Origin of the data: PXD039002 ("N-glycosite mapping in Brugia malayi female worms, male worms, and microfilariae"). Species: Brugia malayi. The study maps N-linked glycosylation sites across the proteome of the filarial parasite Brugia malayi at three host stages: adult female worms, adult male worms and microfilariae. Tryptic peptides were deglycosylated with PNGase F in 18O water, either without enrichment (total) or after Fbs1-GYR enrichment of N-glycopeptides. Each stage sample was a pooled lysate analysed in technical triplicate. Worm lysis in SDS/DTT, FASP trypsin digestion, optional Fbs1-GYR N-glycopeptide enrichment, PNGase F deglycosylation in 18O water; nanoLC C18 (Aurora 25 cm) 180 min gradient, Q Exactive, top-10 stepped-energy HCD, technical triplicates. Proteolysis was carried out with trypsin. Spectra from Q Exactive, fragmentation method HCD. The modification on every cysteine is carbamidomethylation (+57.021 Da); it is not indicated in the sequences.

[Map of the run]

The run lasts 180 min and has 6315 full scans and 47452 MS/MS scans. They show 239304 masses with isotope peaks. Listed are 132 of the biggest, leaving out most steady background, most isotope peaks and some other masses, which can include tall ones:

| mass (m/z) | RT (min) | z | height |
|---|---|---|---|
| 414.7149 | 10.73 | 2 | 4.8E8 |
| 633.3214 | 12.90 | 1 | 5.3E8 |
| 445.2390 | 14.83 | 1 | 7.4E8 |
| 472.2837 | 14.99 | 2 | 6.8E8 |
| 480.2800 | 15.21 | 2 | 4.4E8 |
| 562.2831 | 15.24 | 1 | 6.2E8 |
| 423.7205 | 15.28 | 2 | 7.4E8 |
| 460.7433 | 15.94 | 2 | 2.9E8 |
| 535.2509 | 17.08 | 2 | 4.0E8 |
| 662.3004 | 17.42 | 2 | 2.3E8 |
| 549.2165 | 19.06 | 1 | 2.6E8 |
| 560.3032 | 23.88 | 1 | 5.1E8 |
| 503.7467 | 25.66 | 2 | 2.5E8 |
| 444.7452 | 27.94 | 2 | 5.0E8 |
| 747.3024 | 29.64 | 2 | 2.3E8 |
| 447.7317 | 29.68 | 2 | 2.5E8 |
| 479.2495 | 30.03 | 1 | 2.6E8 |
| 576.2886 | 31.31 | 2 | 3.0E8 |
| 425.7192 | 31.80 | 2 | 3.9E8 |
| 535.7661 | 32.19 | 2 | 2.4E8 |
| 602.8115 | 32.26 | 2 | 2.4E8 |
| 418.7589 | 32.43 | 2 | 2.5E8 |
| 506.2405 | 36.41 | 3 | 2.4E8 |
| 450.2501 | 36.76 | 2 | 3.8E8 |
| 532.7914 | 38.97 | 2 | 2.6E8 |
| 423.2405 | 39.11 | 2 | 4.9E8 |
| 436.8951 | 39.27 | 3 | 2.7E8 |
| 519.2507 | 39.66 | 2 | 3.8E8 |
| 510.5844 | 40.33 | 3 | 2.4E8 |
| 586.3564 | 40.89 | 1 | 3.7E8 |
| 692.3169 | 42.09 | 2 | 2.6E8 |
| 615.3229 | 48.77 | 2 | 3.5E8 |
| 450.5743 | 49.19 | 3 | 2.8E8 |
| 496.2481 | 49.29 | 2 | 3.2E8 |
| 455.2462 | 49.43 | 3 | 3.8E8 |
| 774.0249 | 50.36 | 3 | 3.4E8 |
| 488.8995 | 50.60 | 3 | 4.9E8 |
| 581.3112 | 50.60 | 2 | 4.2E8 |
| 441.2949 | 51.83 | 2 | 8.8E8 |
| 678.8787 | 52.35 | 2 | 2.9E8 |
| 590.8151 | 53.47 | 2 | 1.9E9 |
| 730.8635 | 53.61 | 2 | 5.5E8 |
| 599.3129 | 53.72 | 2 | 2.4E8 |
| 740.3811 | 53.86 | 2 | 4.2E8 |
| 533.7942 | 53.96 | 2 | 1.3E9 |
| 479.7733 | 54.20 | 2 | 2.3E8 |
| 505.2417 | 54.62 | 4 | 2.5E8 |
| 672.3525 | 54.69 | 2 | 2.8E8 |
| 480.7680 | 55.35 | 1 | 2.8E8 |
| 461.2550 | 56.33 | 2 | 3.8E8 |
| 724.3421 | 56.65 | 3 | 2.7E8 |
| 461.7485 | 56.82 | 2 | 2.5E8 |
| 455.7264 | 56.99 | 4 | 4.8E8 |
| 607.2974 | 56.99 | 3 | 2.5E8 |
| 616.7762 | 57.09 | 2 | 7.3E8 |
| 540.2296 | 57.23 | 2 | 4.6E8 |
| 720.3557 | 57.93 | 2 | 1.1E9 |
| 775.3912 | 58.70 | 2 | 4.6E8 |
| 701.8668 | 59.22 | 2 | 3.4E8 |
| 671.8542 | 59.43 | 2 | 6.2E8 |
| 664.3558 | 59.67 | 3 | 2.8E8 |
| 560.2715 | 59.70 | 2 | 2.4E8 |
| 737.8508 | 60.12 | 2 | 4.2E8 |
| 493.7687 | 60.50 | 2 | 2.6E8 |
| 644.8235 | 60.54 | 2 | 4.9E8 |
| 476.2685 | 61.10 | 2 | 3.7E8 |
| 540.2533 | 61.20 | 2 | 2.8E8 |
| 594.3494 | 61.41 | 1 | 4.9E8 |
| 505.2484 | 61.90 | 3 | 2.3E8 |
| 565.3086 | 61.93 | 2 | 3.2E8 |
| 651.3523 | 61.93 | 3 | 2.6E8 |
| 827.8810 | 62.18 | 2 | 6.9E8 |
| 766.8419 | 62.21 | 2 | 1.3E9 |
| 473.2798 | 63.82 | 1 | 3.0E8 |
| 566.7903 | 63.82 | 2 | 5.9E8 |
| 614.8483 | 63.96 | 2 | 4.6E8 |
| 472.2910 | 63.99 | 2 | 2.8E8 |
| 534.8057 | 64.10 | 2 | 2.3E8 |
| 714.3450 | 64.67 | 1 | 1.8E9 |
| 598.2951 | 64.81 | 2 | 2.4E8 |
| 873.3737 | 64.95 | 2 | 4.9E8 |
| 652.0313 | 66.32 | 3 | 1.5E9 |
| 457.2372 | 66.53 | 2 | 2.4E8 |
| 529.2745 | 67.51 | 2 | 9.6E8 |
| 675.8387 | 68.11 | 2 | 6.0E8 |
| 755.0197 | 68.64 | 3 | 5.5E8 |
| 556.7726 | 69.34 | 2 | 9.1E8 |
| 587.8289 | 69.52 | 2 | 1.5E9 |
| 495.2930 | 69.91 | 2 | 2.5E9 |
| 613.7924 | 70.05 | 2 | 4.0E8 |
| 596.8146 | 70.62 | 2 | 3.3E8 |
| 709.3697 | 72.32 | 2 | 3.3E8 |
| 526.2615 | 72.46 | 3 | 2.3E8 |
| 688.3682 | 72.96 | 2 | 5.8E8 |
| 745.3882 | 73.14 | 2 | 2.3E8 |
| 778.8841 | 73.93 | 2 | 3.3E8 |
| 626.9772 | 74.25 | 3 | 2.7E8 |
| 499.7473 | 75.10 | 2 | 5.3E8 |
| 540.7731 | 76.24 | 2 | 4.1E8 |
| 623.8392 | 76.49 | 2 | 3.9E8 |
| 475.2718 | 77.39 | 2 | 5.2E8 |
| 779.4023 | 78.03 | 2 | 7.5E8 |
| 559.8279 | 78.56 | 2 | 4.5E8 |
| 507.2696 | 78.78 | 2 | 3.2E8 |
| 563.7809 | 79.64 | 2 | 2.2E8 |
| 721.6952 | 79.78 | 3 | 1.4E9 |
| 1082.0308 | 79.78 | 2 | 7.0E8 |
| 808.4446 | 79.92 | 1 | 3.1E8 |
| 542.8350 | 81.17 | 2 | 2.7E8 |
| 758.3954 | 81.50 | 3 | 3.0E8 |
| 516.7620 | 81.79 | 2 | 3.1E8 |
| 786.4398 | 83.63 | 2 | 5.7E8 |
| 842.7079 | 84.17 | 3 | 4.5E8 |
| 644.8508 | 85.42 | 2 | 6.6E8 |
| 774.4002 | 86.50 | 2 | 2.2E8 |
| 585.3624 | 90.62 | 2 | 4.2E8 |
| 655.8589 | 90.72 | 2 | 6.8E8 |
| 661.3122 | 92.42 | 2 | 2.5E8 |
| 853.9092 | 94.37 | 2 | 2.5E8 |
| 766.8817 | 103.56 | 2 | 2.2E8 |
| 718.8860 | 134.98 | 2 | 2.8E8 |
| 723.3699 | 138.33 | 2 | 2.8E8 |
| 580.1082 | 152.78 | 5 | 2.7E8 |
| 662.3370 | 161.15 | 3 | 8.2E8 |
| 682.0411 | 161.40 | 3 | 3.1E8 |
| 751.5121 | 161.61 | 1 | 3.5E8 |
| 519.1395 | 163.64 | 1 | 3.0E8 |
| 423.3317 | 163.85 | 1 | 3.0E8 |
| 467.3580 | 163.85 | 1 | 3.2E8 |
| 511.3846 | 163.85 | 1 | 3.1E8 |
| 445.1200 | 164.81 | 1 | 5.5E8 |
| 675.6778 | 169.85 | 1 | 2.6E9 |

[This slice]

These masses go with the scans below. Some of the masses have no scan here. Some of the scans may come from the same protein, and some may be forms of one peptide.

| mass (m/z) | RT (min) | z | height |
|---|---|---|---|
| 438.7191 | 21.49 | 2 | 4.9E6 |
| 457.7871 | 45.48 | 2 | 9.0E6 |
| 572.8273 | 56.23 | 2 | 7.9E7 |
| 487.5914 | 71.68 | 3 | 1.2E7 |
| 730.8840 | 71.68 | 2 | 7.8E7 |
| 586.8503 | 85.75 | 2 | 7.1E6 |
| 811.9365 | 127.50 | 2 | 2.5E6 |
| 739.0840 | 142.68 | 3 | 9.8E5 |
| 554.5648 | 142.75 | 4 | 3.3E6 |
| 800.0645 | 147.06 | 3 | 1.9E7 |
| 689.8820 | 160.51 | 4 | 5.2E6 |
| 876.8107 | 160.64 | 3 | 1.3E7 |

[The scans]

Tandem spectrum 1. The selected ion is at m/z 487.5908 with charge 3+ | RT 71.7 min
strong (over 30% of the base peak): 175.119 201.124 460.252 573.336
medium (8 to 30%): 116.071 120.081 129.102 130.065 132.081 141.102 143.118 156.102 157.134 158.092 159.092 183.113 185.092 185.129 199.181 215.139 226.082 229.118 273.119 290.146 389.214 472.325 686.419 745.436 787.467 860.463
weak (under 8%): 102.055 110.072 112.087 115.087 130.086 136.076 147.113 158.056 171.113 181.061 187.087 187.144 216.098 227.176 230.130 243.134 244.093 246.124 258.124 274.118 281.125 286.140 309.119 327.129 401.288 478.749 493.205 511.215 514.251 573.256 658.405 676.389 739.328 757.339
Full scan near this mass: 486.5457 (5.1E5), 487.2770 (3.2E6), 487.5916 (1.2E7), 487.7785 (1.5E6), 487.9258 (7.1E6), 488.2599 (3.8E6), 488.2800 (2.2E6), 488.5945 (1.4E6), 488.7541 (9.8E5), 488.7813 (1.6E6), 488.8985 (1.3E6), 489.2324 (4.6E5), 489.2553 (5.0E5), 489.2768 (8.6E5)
Hits:
#1 DIENTTTLIAVDR [0.99]
Source protein: Cytosol aminopeptidase domain-containing protein (Bma-lap-2, A0A4E9FSX9)
Matched peaks: {"y1": 175.119, "y2": 290.146, "y3": 389.214, "y4": 460.252, "y5": 573.336, "y6": 686.419, "y7": 787.467, "b2": 229.118, "b5": 573.256, "y1-NH3": 158.092, "y2-NH3": 273.119, "b7-H2O": 757.339, "a2": 201.124, "internal-AV-CO": 143.118, "internal-IA-CO": 157.134, "internal-AV": 171.113, "internal-IA": 185.129, "internal-TL-CO": 187.144, "internal-LI-CO": 199.181, "internal-TL": 215.139, "internal-NT": 216.098, "internal-EN-H2O": 226.082, "internal-LI": 227.176, "internal-IE": 243.134, "internal-EN": 244.093, "internal-AVD": 286.140, "Imm-E": 102.055, "Imm-R-NH3": 112.087}

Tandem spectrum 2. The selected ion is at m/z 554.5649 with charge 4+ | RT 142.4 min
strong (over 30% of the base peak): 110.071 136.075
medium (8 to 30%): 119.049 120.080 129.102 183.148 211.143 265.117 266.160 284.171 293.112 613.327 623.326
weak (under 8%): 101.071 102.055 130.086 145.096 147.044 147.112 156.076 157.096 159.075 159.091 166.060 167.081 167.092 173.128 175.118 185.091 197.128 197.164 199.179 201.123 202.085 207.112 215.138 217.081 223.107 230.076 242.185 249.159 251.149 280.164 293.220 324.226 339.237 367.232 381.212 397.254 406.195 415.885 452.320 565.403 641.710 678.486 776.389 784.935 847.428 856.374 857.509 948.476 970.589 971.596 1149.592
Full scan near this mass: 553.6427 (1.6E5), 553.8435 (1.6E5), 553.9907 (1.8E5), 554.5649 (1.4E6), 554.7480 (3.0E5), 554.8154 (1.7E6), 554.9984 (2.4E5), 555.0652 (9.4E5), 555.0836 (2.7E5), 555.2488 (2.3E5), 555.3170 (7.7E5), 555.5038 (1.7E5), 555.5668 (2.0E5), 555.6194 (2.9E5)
Hits:
#1 YEILKPLLPSITAYSEIHK [0.99]
Source protein: Cytosol aminopeptidase domain-containing protein (Bma-lap-2, A0A4E9FSX9)
Matched peaks: {"y1": 147.112, "y2": 284.171, "y3": 397.254, "y5": 613.327, "y6": 776.389, "y7": 847.428, "y8": 948.476, "y11^2": 623.326, "y11^3": 415.885, "y14^2": 784.935, "y17^3": 641.710, "b2": 293.112, "b3": 406.195, "b7": 857.509, "b8": 970.589, "y1-H2O": 129.102, "y1-NH3": 130.086, "y2-H2O": 266.160, "a2": 265.117, "internal-PS-CO": 157.096, "internal-PS-H2O": 167.081, "internal-SI-CO": 173.128, "internal-PL-CO": 183.148, "internal-PS": 185.091, "internal-IT-H2O": 197.128, "internal-SI": 201.123, "internal-PL": 211.143, "internal-IT": 215.138, "internal-SE": 217.081, "internal-LK": 242.185, "internal-IH": 251.149, "internal-PLL": 324.226, "internal-LKP": 339.237, "internal-ILKP": 452.320, "Imm-E": 102.055, "Imm-H": 110.071, "Imm-Y": 136.075, "b8 isotope": 971.596}

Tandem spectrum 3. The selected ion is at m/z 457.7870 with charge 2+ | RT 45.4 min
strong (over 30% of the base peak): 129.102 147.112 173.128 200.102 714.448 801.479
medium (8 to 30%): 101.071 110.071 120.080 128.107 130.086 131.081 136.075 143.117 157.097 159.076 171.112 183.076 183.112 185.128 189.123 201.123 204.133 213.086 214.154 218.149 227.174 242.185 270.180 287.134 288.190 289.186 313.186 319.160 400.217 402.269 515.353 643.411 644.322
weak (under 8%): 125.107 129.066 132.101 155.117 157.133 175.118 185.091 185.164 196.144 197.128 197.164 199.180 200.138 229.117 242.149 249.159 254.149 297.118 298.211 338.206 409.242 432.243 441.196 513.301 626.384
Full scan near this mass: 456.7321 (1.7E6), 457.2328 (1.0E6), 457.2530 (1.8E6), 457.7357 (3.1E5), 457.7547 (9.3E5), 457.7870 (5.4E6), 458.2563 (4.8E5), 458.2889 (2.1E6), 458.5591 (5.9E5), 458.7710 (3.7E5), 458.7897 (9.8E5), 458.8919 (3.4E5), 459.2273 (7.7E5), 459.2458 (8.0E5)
Hits:
#1 LSAQILAAK [0.99]
Source protein: Cytosol aminopeptidase domain-containing protein (Bma-lap-2, A0A4E9FSX9)
Matched peaks: {"y1": 147.112, "y2": 218.149, "y3": 289.186, "y4": 402.269, "y5": 515.353, "y6": 643.411, "y7": 714.448, "y8": 801.479, "b2": 201.123, "b4": 400.217, "b5": 513.301, "b6": 626.384, "y1-H2O": 129.102, "y1-NH3": 130.086, "y2-H2O": 200.138, "b2-H2O": 183.112, "b3-H2O": 254.149, "a2": 173.128, "internal-SAQ": 287.134, "internal-ILA": 298.211, "internal-AQI": 313.186, "Imm-Q": 101.071}

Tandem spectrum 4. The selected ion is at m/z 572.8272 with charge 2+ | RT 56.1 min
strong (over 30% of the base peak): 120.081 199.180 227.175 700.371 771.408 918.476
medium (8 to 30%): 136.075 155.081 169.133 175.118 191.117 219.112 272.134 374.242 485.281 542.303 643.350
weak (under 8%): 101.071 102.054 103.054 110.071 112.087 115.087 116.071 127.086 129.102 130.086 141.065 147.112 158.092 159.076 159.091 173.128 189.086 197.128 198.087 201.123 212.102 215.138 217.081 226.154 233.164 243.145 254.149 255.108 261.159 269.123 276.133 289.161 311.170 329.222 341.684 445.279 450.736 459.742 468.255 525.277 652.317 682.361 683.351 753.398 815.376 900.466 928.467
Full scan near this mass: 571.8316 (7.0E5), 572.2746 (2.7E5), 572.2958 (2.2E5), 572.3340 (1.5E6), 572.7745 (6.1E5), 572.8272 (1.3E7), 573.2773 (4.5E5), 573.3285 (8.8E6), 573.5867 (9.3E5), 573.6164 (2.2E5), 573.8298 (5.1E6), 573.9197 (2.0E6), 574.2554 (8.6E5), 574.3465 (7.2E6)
Hits:
#1 LIFAGTGPVNR [0.99]
Source protein: Cytosol aminopeptidase domain-containing protein (Bma-lap-2, A0A4E9FSX9)
Matched peaks: {"y1": 175.118, "y2": 289.161, "y4": 485.281, "y5": 542.303, "y6": 643.350, "y7": 700.371, "y8": 771.408, "y9": 918.476, "y9^2": 459.742, "b2": 227.175, "b3": 374.242, "b4": 445.279, "y1-NH3": 158.092, "y2-NH3": 272.134, "y4-NH3": 468.255, "y5-NH3": 525.277, "y7-H2O": 682.361, "y7-NH3": 683.351, "y7-H2O^2": 341.684, "y8-H2O": 753.398, "y9-H2O": 900.466, "y9-H2O^2": 450.736, "a2": 199.180, "internal-GP-CO": 127.086, "internal-GT-H2O": 141.065, "internal-GP": 155.081, "internal-GT": 159.076, "internal-PV-CO": 169.133, "internal-FA-CO": 191.117, "internal-PV": 197.128, "internal-FA": 219.112, "internal-IF-CO": 233.164, "internal-GPV": 254.149, "internal-IF": 261.159, "internal-FAG": 276.133, "internal-PVN": 311.170, "Imm-R-NH3": 112.087, "Imm-F": 120.081}

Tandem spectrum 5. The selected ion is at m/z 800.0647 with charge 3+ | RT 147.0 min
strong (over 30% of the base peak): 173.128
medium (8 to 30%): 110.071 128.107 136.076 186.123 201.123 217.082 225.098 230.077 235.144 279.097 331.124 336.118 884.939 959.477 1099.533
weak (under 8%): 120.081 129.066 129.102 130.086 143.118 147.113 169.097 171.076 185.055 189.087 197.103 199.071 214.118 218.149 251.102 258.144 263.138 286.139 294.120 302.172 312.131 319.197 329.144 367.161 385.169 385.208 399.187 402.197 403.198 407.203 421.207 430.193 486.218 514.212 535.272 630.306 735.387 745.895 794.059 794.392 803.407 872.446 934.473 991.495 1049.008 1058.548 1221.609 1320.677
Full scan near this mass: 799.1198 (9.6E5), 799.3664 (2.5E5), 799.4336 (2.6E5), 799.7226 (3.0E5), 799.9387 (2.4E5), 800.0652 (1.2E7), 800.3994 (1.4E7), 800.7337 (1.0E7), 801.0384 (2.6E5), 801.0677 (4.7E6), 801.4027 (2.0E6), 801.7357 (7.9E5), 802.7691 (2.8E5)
Hits:
#1 SITDNVYDGIVYVSHSLSETAK [0.99]
Source protein: Cytosol aminopeptidase domain-containing protein (Bma-lap-2, A0A4E9FSX9)
Matched peaks: {"y1": 147.113, "y2": 218.149, "y3": 319.197, "y5": 535.272, "y7": 735.387, "y8": 872.446, "y9": 959.477, "y10": 1058.548, "y11": 1221.609, "y12": 1320.677, "y14^2": 745.895, "y15^2": 803.407, "y16^2": 884.939, "y17^2": 934.473, "y18^2": 991.495, "y19^2": 1049.008, "y20^2": 1099.533, "b2": 201.123, "b3": 302.172, "b6": 630.306, "y1-H2O": 129.102, "y1-NH3": 130.086, "b4-H2O": 399.187, "b5-NH3": 514.212, "a2": 173.128, "precursor-H2O^3": 794.059, "precursor-NH3^3": 794.392, "internal-NV-CO": 186.123, "internal-TD-CO": 189.087, "internal-SH-CO": 197.103, "internal-TD-H2O": 199.071, "internal-NV": 214.118, "internal-TD": 217.082, "internal-SH": 225.098, "internal-DN": 230.077, "internal-VY-CO": 235.144, "internal-YD-CO": 251.102, "internal-VY": 263.138, "internal-YD": 279.097, "internal-DGI": 286.139, "internal-SHS-H2O": 294.120, "internal-SHS": 312.131, "internal-DNV": 329.144, "internal-TDN": 331.124, "internal-YDG": 336.118, "internal-DGIV": 385.208, "internal-TDNV": 430.193, "Imm-H": 110.071, "Imm-Y": 136.076}

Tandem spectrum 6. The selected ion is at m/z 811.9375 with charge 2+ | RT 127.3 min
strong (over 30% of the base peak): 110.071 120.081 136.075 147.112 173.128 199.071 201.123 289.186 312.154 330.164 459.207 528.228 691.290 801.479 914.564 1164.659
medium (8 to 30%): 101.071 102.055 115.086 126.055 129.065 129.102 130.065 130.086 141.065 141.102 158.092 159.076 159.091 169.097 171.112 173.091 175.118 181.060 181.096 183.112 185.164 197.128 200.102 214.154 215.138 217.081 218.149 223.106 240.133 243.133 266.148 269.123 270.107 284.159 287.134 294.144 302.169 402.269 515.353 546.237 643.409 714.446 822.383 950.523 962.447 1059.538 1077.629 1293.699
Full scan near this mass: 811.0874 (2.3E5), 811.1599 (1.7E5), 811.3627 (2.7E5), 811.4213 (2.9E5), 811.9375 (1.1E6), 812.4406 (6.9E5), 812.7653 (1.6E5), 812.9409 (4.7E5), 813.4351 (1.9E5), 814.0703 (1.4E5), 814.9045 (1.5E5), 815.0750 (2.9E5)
Compared with scan 3, the neutral mass is about 708.30 Da heavier. Shared peaks include scan 3's y1, y2, y3, y4, y5, y6, y7 and y8.
Hits:
#1 (+42.01)-SSIESYLSAQILAAK [0.99]
Source protein: Cytosol aminopeptidase domain-containing protein (Bma-lap-2, A0A4E9FSX9)
Matched peaks: {"y1": 147.112, "y2": 218.149, "y3": 289.186, "y4": 402.269, "y5": 515.353, "y6": 643.409, "y7": 714.446, "y8": 801.479, "y9": 914.564, "y10": 1077.629, "y11": 1164.659, "y12": 1293.699, "b2": 217.081, "b3": 330.164, "b4": 459.207, "b5": 546.237, "b7": 822.383, "y1-H2O": 129.102, "y1-NH3": 130.086, "y2-NH3": 201.123, "b2-H2O": 199.071, "b3-H2O": 312.154, "b5-H2O": 528.228, "b6-H2O": 691.290, "b9-H2O": 962.447, "a1": 102.055, "a3": 302.169, "internal-SA-H2O": 141.065, "internal-SA": 159.076, "internal-AQ": 200.102, "internal-IE-CO": 215.138, "internal-IE": 243.133, "internal-SAQ-H2O": 269.123, "internal-SAQ": 287.134, "Imm-Q": 101.071, "Imm-Y": 136.075}

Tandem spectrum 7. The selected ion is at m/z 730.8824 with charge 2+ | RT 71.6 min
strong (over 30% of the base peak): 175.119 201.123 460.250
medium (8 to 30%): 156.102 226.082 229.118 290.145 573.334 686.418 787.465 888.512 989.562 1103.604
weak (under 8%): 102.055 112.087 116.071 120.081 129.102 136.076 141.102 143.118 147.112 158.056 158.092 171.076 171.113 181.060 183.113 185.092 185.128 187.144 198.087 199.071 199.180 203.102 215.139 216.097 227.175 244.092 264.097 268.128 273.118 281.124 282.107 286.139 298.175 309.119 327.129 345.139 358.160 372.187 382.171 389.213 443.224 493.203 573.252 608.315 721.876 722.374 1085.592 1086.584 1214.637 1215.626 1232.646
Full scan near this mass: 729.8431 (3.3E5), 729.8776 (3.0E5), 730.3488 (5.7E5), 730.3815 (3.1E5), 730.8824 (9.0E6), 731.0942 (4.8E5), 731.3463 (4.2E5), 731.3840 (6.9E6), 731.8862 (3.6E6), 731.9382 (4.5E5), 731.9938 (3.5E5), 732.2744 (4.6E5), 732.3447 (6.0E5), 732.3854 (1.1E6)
Same neutral mass as scan 1, in a different charge state and at about the same time. Shared peaks include scan 1's b5, y1, y2, y3, y4, y5, y6 and y7.
Hits:
#1 DIENTTTLIAVDR [0.99]
Source protein: Cytosol aminopeptidase domain-containing protein (Bma-lap-2, A0A4E9FSX9)
Matched peaks: {"y1": 175.119, "y2": 290.145, "y3": 389.213, "y4": 460.250, "y5": 573.334, "y6": 686.418, "y7": 787.465, "y8": 888.512, "y9": 989.562, "y10": 1103.604, "y11": 1232.646, "b2": 229.118, "b3": 358.160, "b5": 573.252, "y1-NH3": 158.092, "y2-NH3": 273.118, "y3-NH3": 372.187, "y4-NH3": 443.224, "y10-H2O": 1085.592, "y10-NH3": 1086.584, "y11-H2O": 1214.637, "y11-NH3": 1215.626, "y11-NH3^2": 608.315, "a2": 201.123, "precursor-H2O^2": 721.876, "precursor-NH3^2": 722.374, "internal-AV-CO": 143.118, "internal-AV": 171.113, "internal-TT-H2O": 185.092, "internal-IA": 185.128, "internal-TL-CO": 187.144, "internal-NT-H2O": 198.087, "internal-LI-CO": 199.180, "internal-TT": 203.102, "internal-TL": 215.139, "internal-NT": 216.097, "internal-EN-H2O": 226.082, "internal-LI": 227.175, "internal-EN": 244.092, "internal-AVD": 286.139, "internal-ENT-H2O": 327.129, "internal-ENT": 345.139, "Imm-E": 102.055, "Imm-R-NH3": 112.087}

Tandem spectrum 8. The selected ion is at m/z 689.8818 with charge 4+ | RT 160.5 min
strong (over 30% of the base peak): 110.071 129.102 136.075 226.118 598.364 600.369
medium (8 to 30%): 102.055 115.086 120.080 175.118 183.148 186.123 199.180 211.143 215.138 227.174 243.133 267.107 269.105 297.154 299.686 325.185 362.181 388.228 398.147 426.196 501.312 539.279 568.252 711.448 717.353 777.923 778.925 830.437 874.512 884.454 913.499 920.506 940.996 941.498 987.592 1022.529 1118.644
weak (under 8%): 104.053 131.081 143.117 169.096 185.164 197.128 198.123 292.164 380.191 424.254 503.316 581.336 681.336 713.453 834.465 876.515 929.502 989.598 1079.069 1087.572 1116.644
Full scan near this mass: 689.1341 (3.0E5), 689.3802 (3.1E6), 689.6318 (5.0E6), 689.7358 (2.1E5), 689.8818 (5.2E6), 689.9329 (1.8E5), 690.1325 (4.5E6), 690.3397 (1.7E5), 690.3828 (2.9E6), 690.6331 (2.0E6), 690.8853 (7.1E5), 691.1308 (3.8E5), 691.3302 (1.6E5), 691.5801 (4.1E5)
Hits:
#1 KYPQAELVSALGIMHELYIPLNVR as its M+2 isotope [0.99]
Source protein: Cytosol aminopeptidase domain-containing protein (Bma-lap-2, A0A4E9FSX9)
Matched peaks: {"y1": 175.118, "y3": 388.228, "y4": 501.312, "y5": 598.364, "y5^2": 299.686, "y6": 711.448, "y7": 874.512, "y8": 987.592, "y9": 1116.644, "y13^2": 777.923, "y14^2": 834.465, "y16^2": 913.499, "b2": 292.164, "b6": 717.353, "b7": 830.437, "b8": 929.502, "b10": 1087.572, "b16^2": 884.454, "b17^2": 940.996, "b18^2": 1022.529, "b19^2": 1079.069, "y5-NH3": 581.336, "internal-IP-CO": 183.148, "internal-PQ-CO": 198.123, "internal-IP": 211.143, "internal-EL-CO": 215.138, "internal-PQ": 226.118, "internal-EL": 243.133, "internal-HE": 267.107, "internal-MH": 269.105, "internal-PQA": 297.154, "internal-PLN": 325.185, "internal-HEL-H2O": 362.181, "internal-HEL": 380.191, "internal-MHE": 398.147, "internal-PLNV": 424.254, "internal-PQAE": 426.196, "internal-PQAEL": 539.279, "Imm-E": 102.055, "Imm-M": 104.053, "Imm-H": 110.071, "Imm-Y": 136.075, "b17^2 isotope": 941.498}

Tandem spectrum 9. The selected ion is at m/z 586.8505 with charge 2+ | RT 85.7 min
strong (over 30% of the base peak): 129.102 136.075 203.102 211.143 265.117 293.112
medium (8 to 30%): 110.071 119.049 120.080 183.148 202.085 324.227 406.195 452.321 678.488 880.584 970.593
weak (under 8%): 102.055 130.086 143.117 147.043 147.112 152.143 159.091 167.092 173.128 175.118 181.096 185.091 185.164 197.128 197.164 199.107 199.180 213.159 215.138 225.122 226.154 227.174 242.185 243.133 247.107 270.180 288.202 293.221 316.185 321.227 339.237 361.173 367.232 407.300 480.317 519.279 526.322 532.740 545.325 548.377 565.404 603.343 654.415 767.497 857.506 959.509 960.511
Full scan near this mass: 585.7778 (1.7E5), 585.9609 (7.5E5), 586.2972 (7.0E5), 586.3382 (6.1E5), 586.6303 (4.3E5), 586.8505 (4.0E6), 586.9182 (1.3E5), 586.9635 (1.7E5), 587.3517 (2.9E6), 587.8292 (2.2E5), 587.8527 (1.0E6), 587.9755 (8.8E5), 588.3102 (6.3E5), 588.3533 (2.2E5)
Against scan 2, the neutral mass is about 1042.54 Da lighter. The peaks in common include that scan's b2, b3, b7 and b8.
Hits:
#1 YEILKPLLPS [0.99]
Source protein: Cytosol aminopeptidase domain-containing protein (Bma-lap-2, A0A4E9FSX9)
Matched peaks: {"y2": 203.102, "y3": 316.185, "y5": 526.322, "y6": 654.415, "y7": 767.497, "y8": 880.584, "b2": 293.112, "b3": 406.195, "b4": 519.279, "b7": 857.506, "b8": 970.593, "y2-H2O": 185.091, "a2": 265.117, "internal-PL-CO": 183.148, "internal-IL-CO": 199.180, "internal-PL": 211.143, "internal-EI-CO": 215.138, "internal-EI-H2O": 225.122, "internal-KP": 226.154, "internal-IL": 227.174, "internal-LK": 242.185, "internal-EI": 243.133, "internal-PLL": 324.227, "internal-LKP": 339.237, "internal-ILKP": 452.321, "Imm-E": 102.055, "Imm-Y": 136.075}

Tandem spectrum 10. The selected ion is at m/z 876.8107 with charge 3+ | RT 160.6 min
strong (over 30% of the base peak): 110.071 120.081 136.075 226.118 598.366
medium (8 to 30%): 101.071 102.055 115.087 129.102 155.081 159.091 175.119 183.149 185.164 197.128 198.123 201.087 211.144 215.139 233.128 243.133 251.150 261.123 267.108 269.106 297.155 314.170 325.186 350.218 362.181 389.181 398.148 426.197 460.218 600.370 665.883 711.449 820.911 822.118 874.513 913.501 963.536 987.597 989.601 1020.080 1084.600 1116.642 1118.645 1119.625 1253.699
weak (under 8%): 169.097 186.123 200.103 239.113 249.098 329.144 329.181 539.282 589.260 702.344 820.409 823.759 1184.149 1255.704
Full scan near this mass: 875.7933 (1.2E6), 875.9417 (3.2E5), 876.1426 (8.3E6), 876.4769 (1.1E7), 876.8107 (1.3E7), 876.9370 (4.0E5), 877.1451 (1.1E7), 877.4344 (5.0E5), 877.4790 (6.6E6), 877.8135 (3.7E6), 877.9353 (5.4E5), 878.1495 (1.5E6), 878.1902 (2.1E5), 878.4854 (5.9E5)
Hits:
#1 YPQAELVSALGIMHELYIPLNVR as its M+2 isotope [0.99]
Source protein: Cytosol aminopeptidase domain-containing protein (Bma-lap-2, A0A4E9FSX9)
Matched peaks: {"y1": 175.119, "y5": 598.366, "y6": 711.449, "y7": 874.513, "y8": 987.597, "y9": 1116.642, "y10": 1253.699, "y16^2": 913.501, "y20^2": 1119.625, "b2": 261.123, "b3": 389.181, "b4": 460.218, "b5": 589.260, "b6": 702.344, "b15^2": 820.409, "a2": 233.128, "internal-PQA": 297.155, "internal-AEL": 314.170, "internal-PLN": 325.186, "internal-QAE": 329.144, "internal-SALG": 329.181, "internal-MHE": 398.148, "internal-PQAE": 426.197, "internal-PQAEL": 539.282, "Imm-Q": 101.071, "Imm-E": 102.055, "Imm-H": 110.071, "Imm-Y": 136.075, "b15^2 isotope": 820.911}

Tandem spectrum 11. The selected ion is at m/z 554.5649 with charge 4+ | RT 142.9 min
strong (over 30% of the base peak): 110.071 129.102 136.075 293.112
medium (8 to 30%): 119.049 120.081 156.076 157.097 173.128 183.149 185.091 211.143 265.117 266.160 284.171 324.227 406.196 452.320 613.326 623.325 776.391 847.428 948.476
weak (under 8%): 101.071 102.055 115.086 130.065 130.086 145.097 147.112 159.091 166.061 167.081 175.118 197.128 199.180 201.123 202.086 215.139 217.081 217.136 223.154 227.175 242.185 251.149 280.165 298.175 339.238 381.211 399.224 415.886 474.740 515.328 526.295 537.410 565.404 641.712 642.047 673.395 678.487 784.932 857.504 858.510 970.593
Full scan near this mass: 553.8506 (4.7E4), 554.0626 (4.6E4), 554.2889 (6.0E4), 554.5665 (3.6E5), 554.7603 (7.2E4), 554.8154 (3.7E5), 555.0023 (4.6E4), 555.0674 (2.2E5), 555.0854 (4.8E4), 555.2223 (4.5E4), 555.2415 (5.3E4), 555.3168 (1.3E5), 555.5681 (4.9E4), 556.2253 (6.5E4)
Same precursor as scan 2. Recurring here: scan 2's y5, y6, y7, y8, y11^2, y11^3, y14^2 and y17^3.
Hits:
#1 YEILKPLLPSITAYSEIHK [0.99]
Source protein: Cytosol aminopeptidase domain-containing protein (Bma-lap-2, A0A4E9FSX9)
Matched peaks: {"y1": 147.112, "y2": 284.171, "y4": 526.295, "y5": 613.326, "y6": 776.391, "y7": 847.428, "y8": 948.476, "y8^2": 474.740, "y11^2": 623.325, "y11^3": 415.886, "y14^2": 784.932, "y17^3": 641.712, "b2": 293.112, "b3": 406.196, "b7": 857.504, "b8": 970.593, "y1-H2O": 129.102, "y1-NH3": 130.086, "y2-H2O": 266.160, "a2": 265.117, "internal-PS-CO": 157.097, "internal-PS-H2O": 167.081, "internal-SI-CO": 173.128, "internal-PL-CO": 183.149, "internal-PS": 185.091, "internal-IT-H2O": 197.128, "internal-IL-CO": 199.180, "internal-SI": 201.123, "internal-PL": 211.143, "internal-IT": 215.139, "internal-SE": 217.081, "internal-IH-CO": 223.154, "internal-IL": 227.175, "internal-LK": 242.185, "internal-IH": 251.149, "internal-LPS-H2O": 280.165, "internal-LPS": 298.175, "internal-PLL": 324.227, "internal-LKP": 339.238, "internal-PSIT": 399.224, "internal-ILKP": 452.320, "Imm-E": 102.055, "Imm-H": 110.071, "Imm-Y": 136.075, "y17^3 isotope": 642.047, "b7 isotope": 858.510}

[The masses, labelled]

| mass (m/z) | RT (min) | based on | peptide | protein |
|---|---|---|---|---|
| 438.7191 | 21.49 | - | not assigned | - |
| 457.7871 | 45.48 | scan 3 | LSAQILAAK | Bma-lap-2 |
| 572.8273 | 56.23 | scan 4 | LIFAGTGPVNR | Bma-lap-2 |
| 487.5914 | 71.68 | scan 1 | DIENTTTLIAVDR | Bma-lap-2 |
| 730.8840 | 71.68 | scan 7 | DIENTTTLIAVDR | Bma-lap-2 |
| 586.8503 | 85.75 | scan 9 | YEILKPLLPS | Bma-lap-2 |
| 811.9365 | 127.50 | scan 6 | (+42.01)-SSIESYLSAQILAAK | Bma-lap-2 |
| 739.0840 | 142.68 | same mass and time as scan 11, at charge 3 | YEILKPLLPSITAYSEIHK | Bma-lap-2 |
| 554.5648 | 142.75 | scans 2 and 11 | YEILKPLLPSITAYSEIHK | Bma-lap-2 |
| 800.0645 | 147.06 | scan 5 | SITDNVYDGIVYVSHSLSETAK | Bma-lap-2 |
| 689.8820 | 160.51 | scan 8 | KYPQAELVSALGIMHELYIPLNVR as its M+2 isotope | Bma-lap-2 |
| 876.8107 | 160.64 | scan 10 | YPQAELVSALGIMHELYIPLNVR as its M+2 isotope | Bma-lap-2 |

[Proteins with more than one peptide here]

- Scans 1, 2, 3, 4, 5, 6, 7, 8, 9, 10 and 11: 9 peptides of Cytosol aminopeptidase domain-containing protein (Bma-lap-2, A0A4E9FSX9). These scans cover residues 2-70, 78-88 and 124-147 of its 510 residues.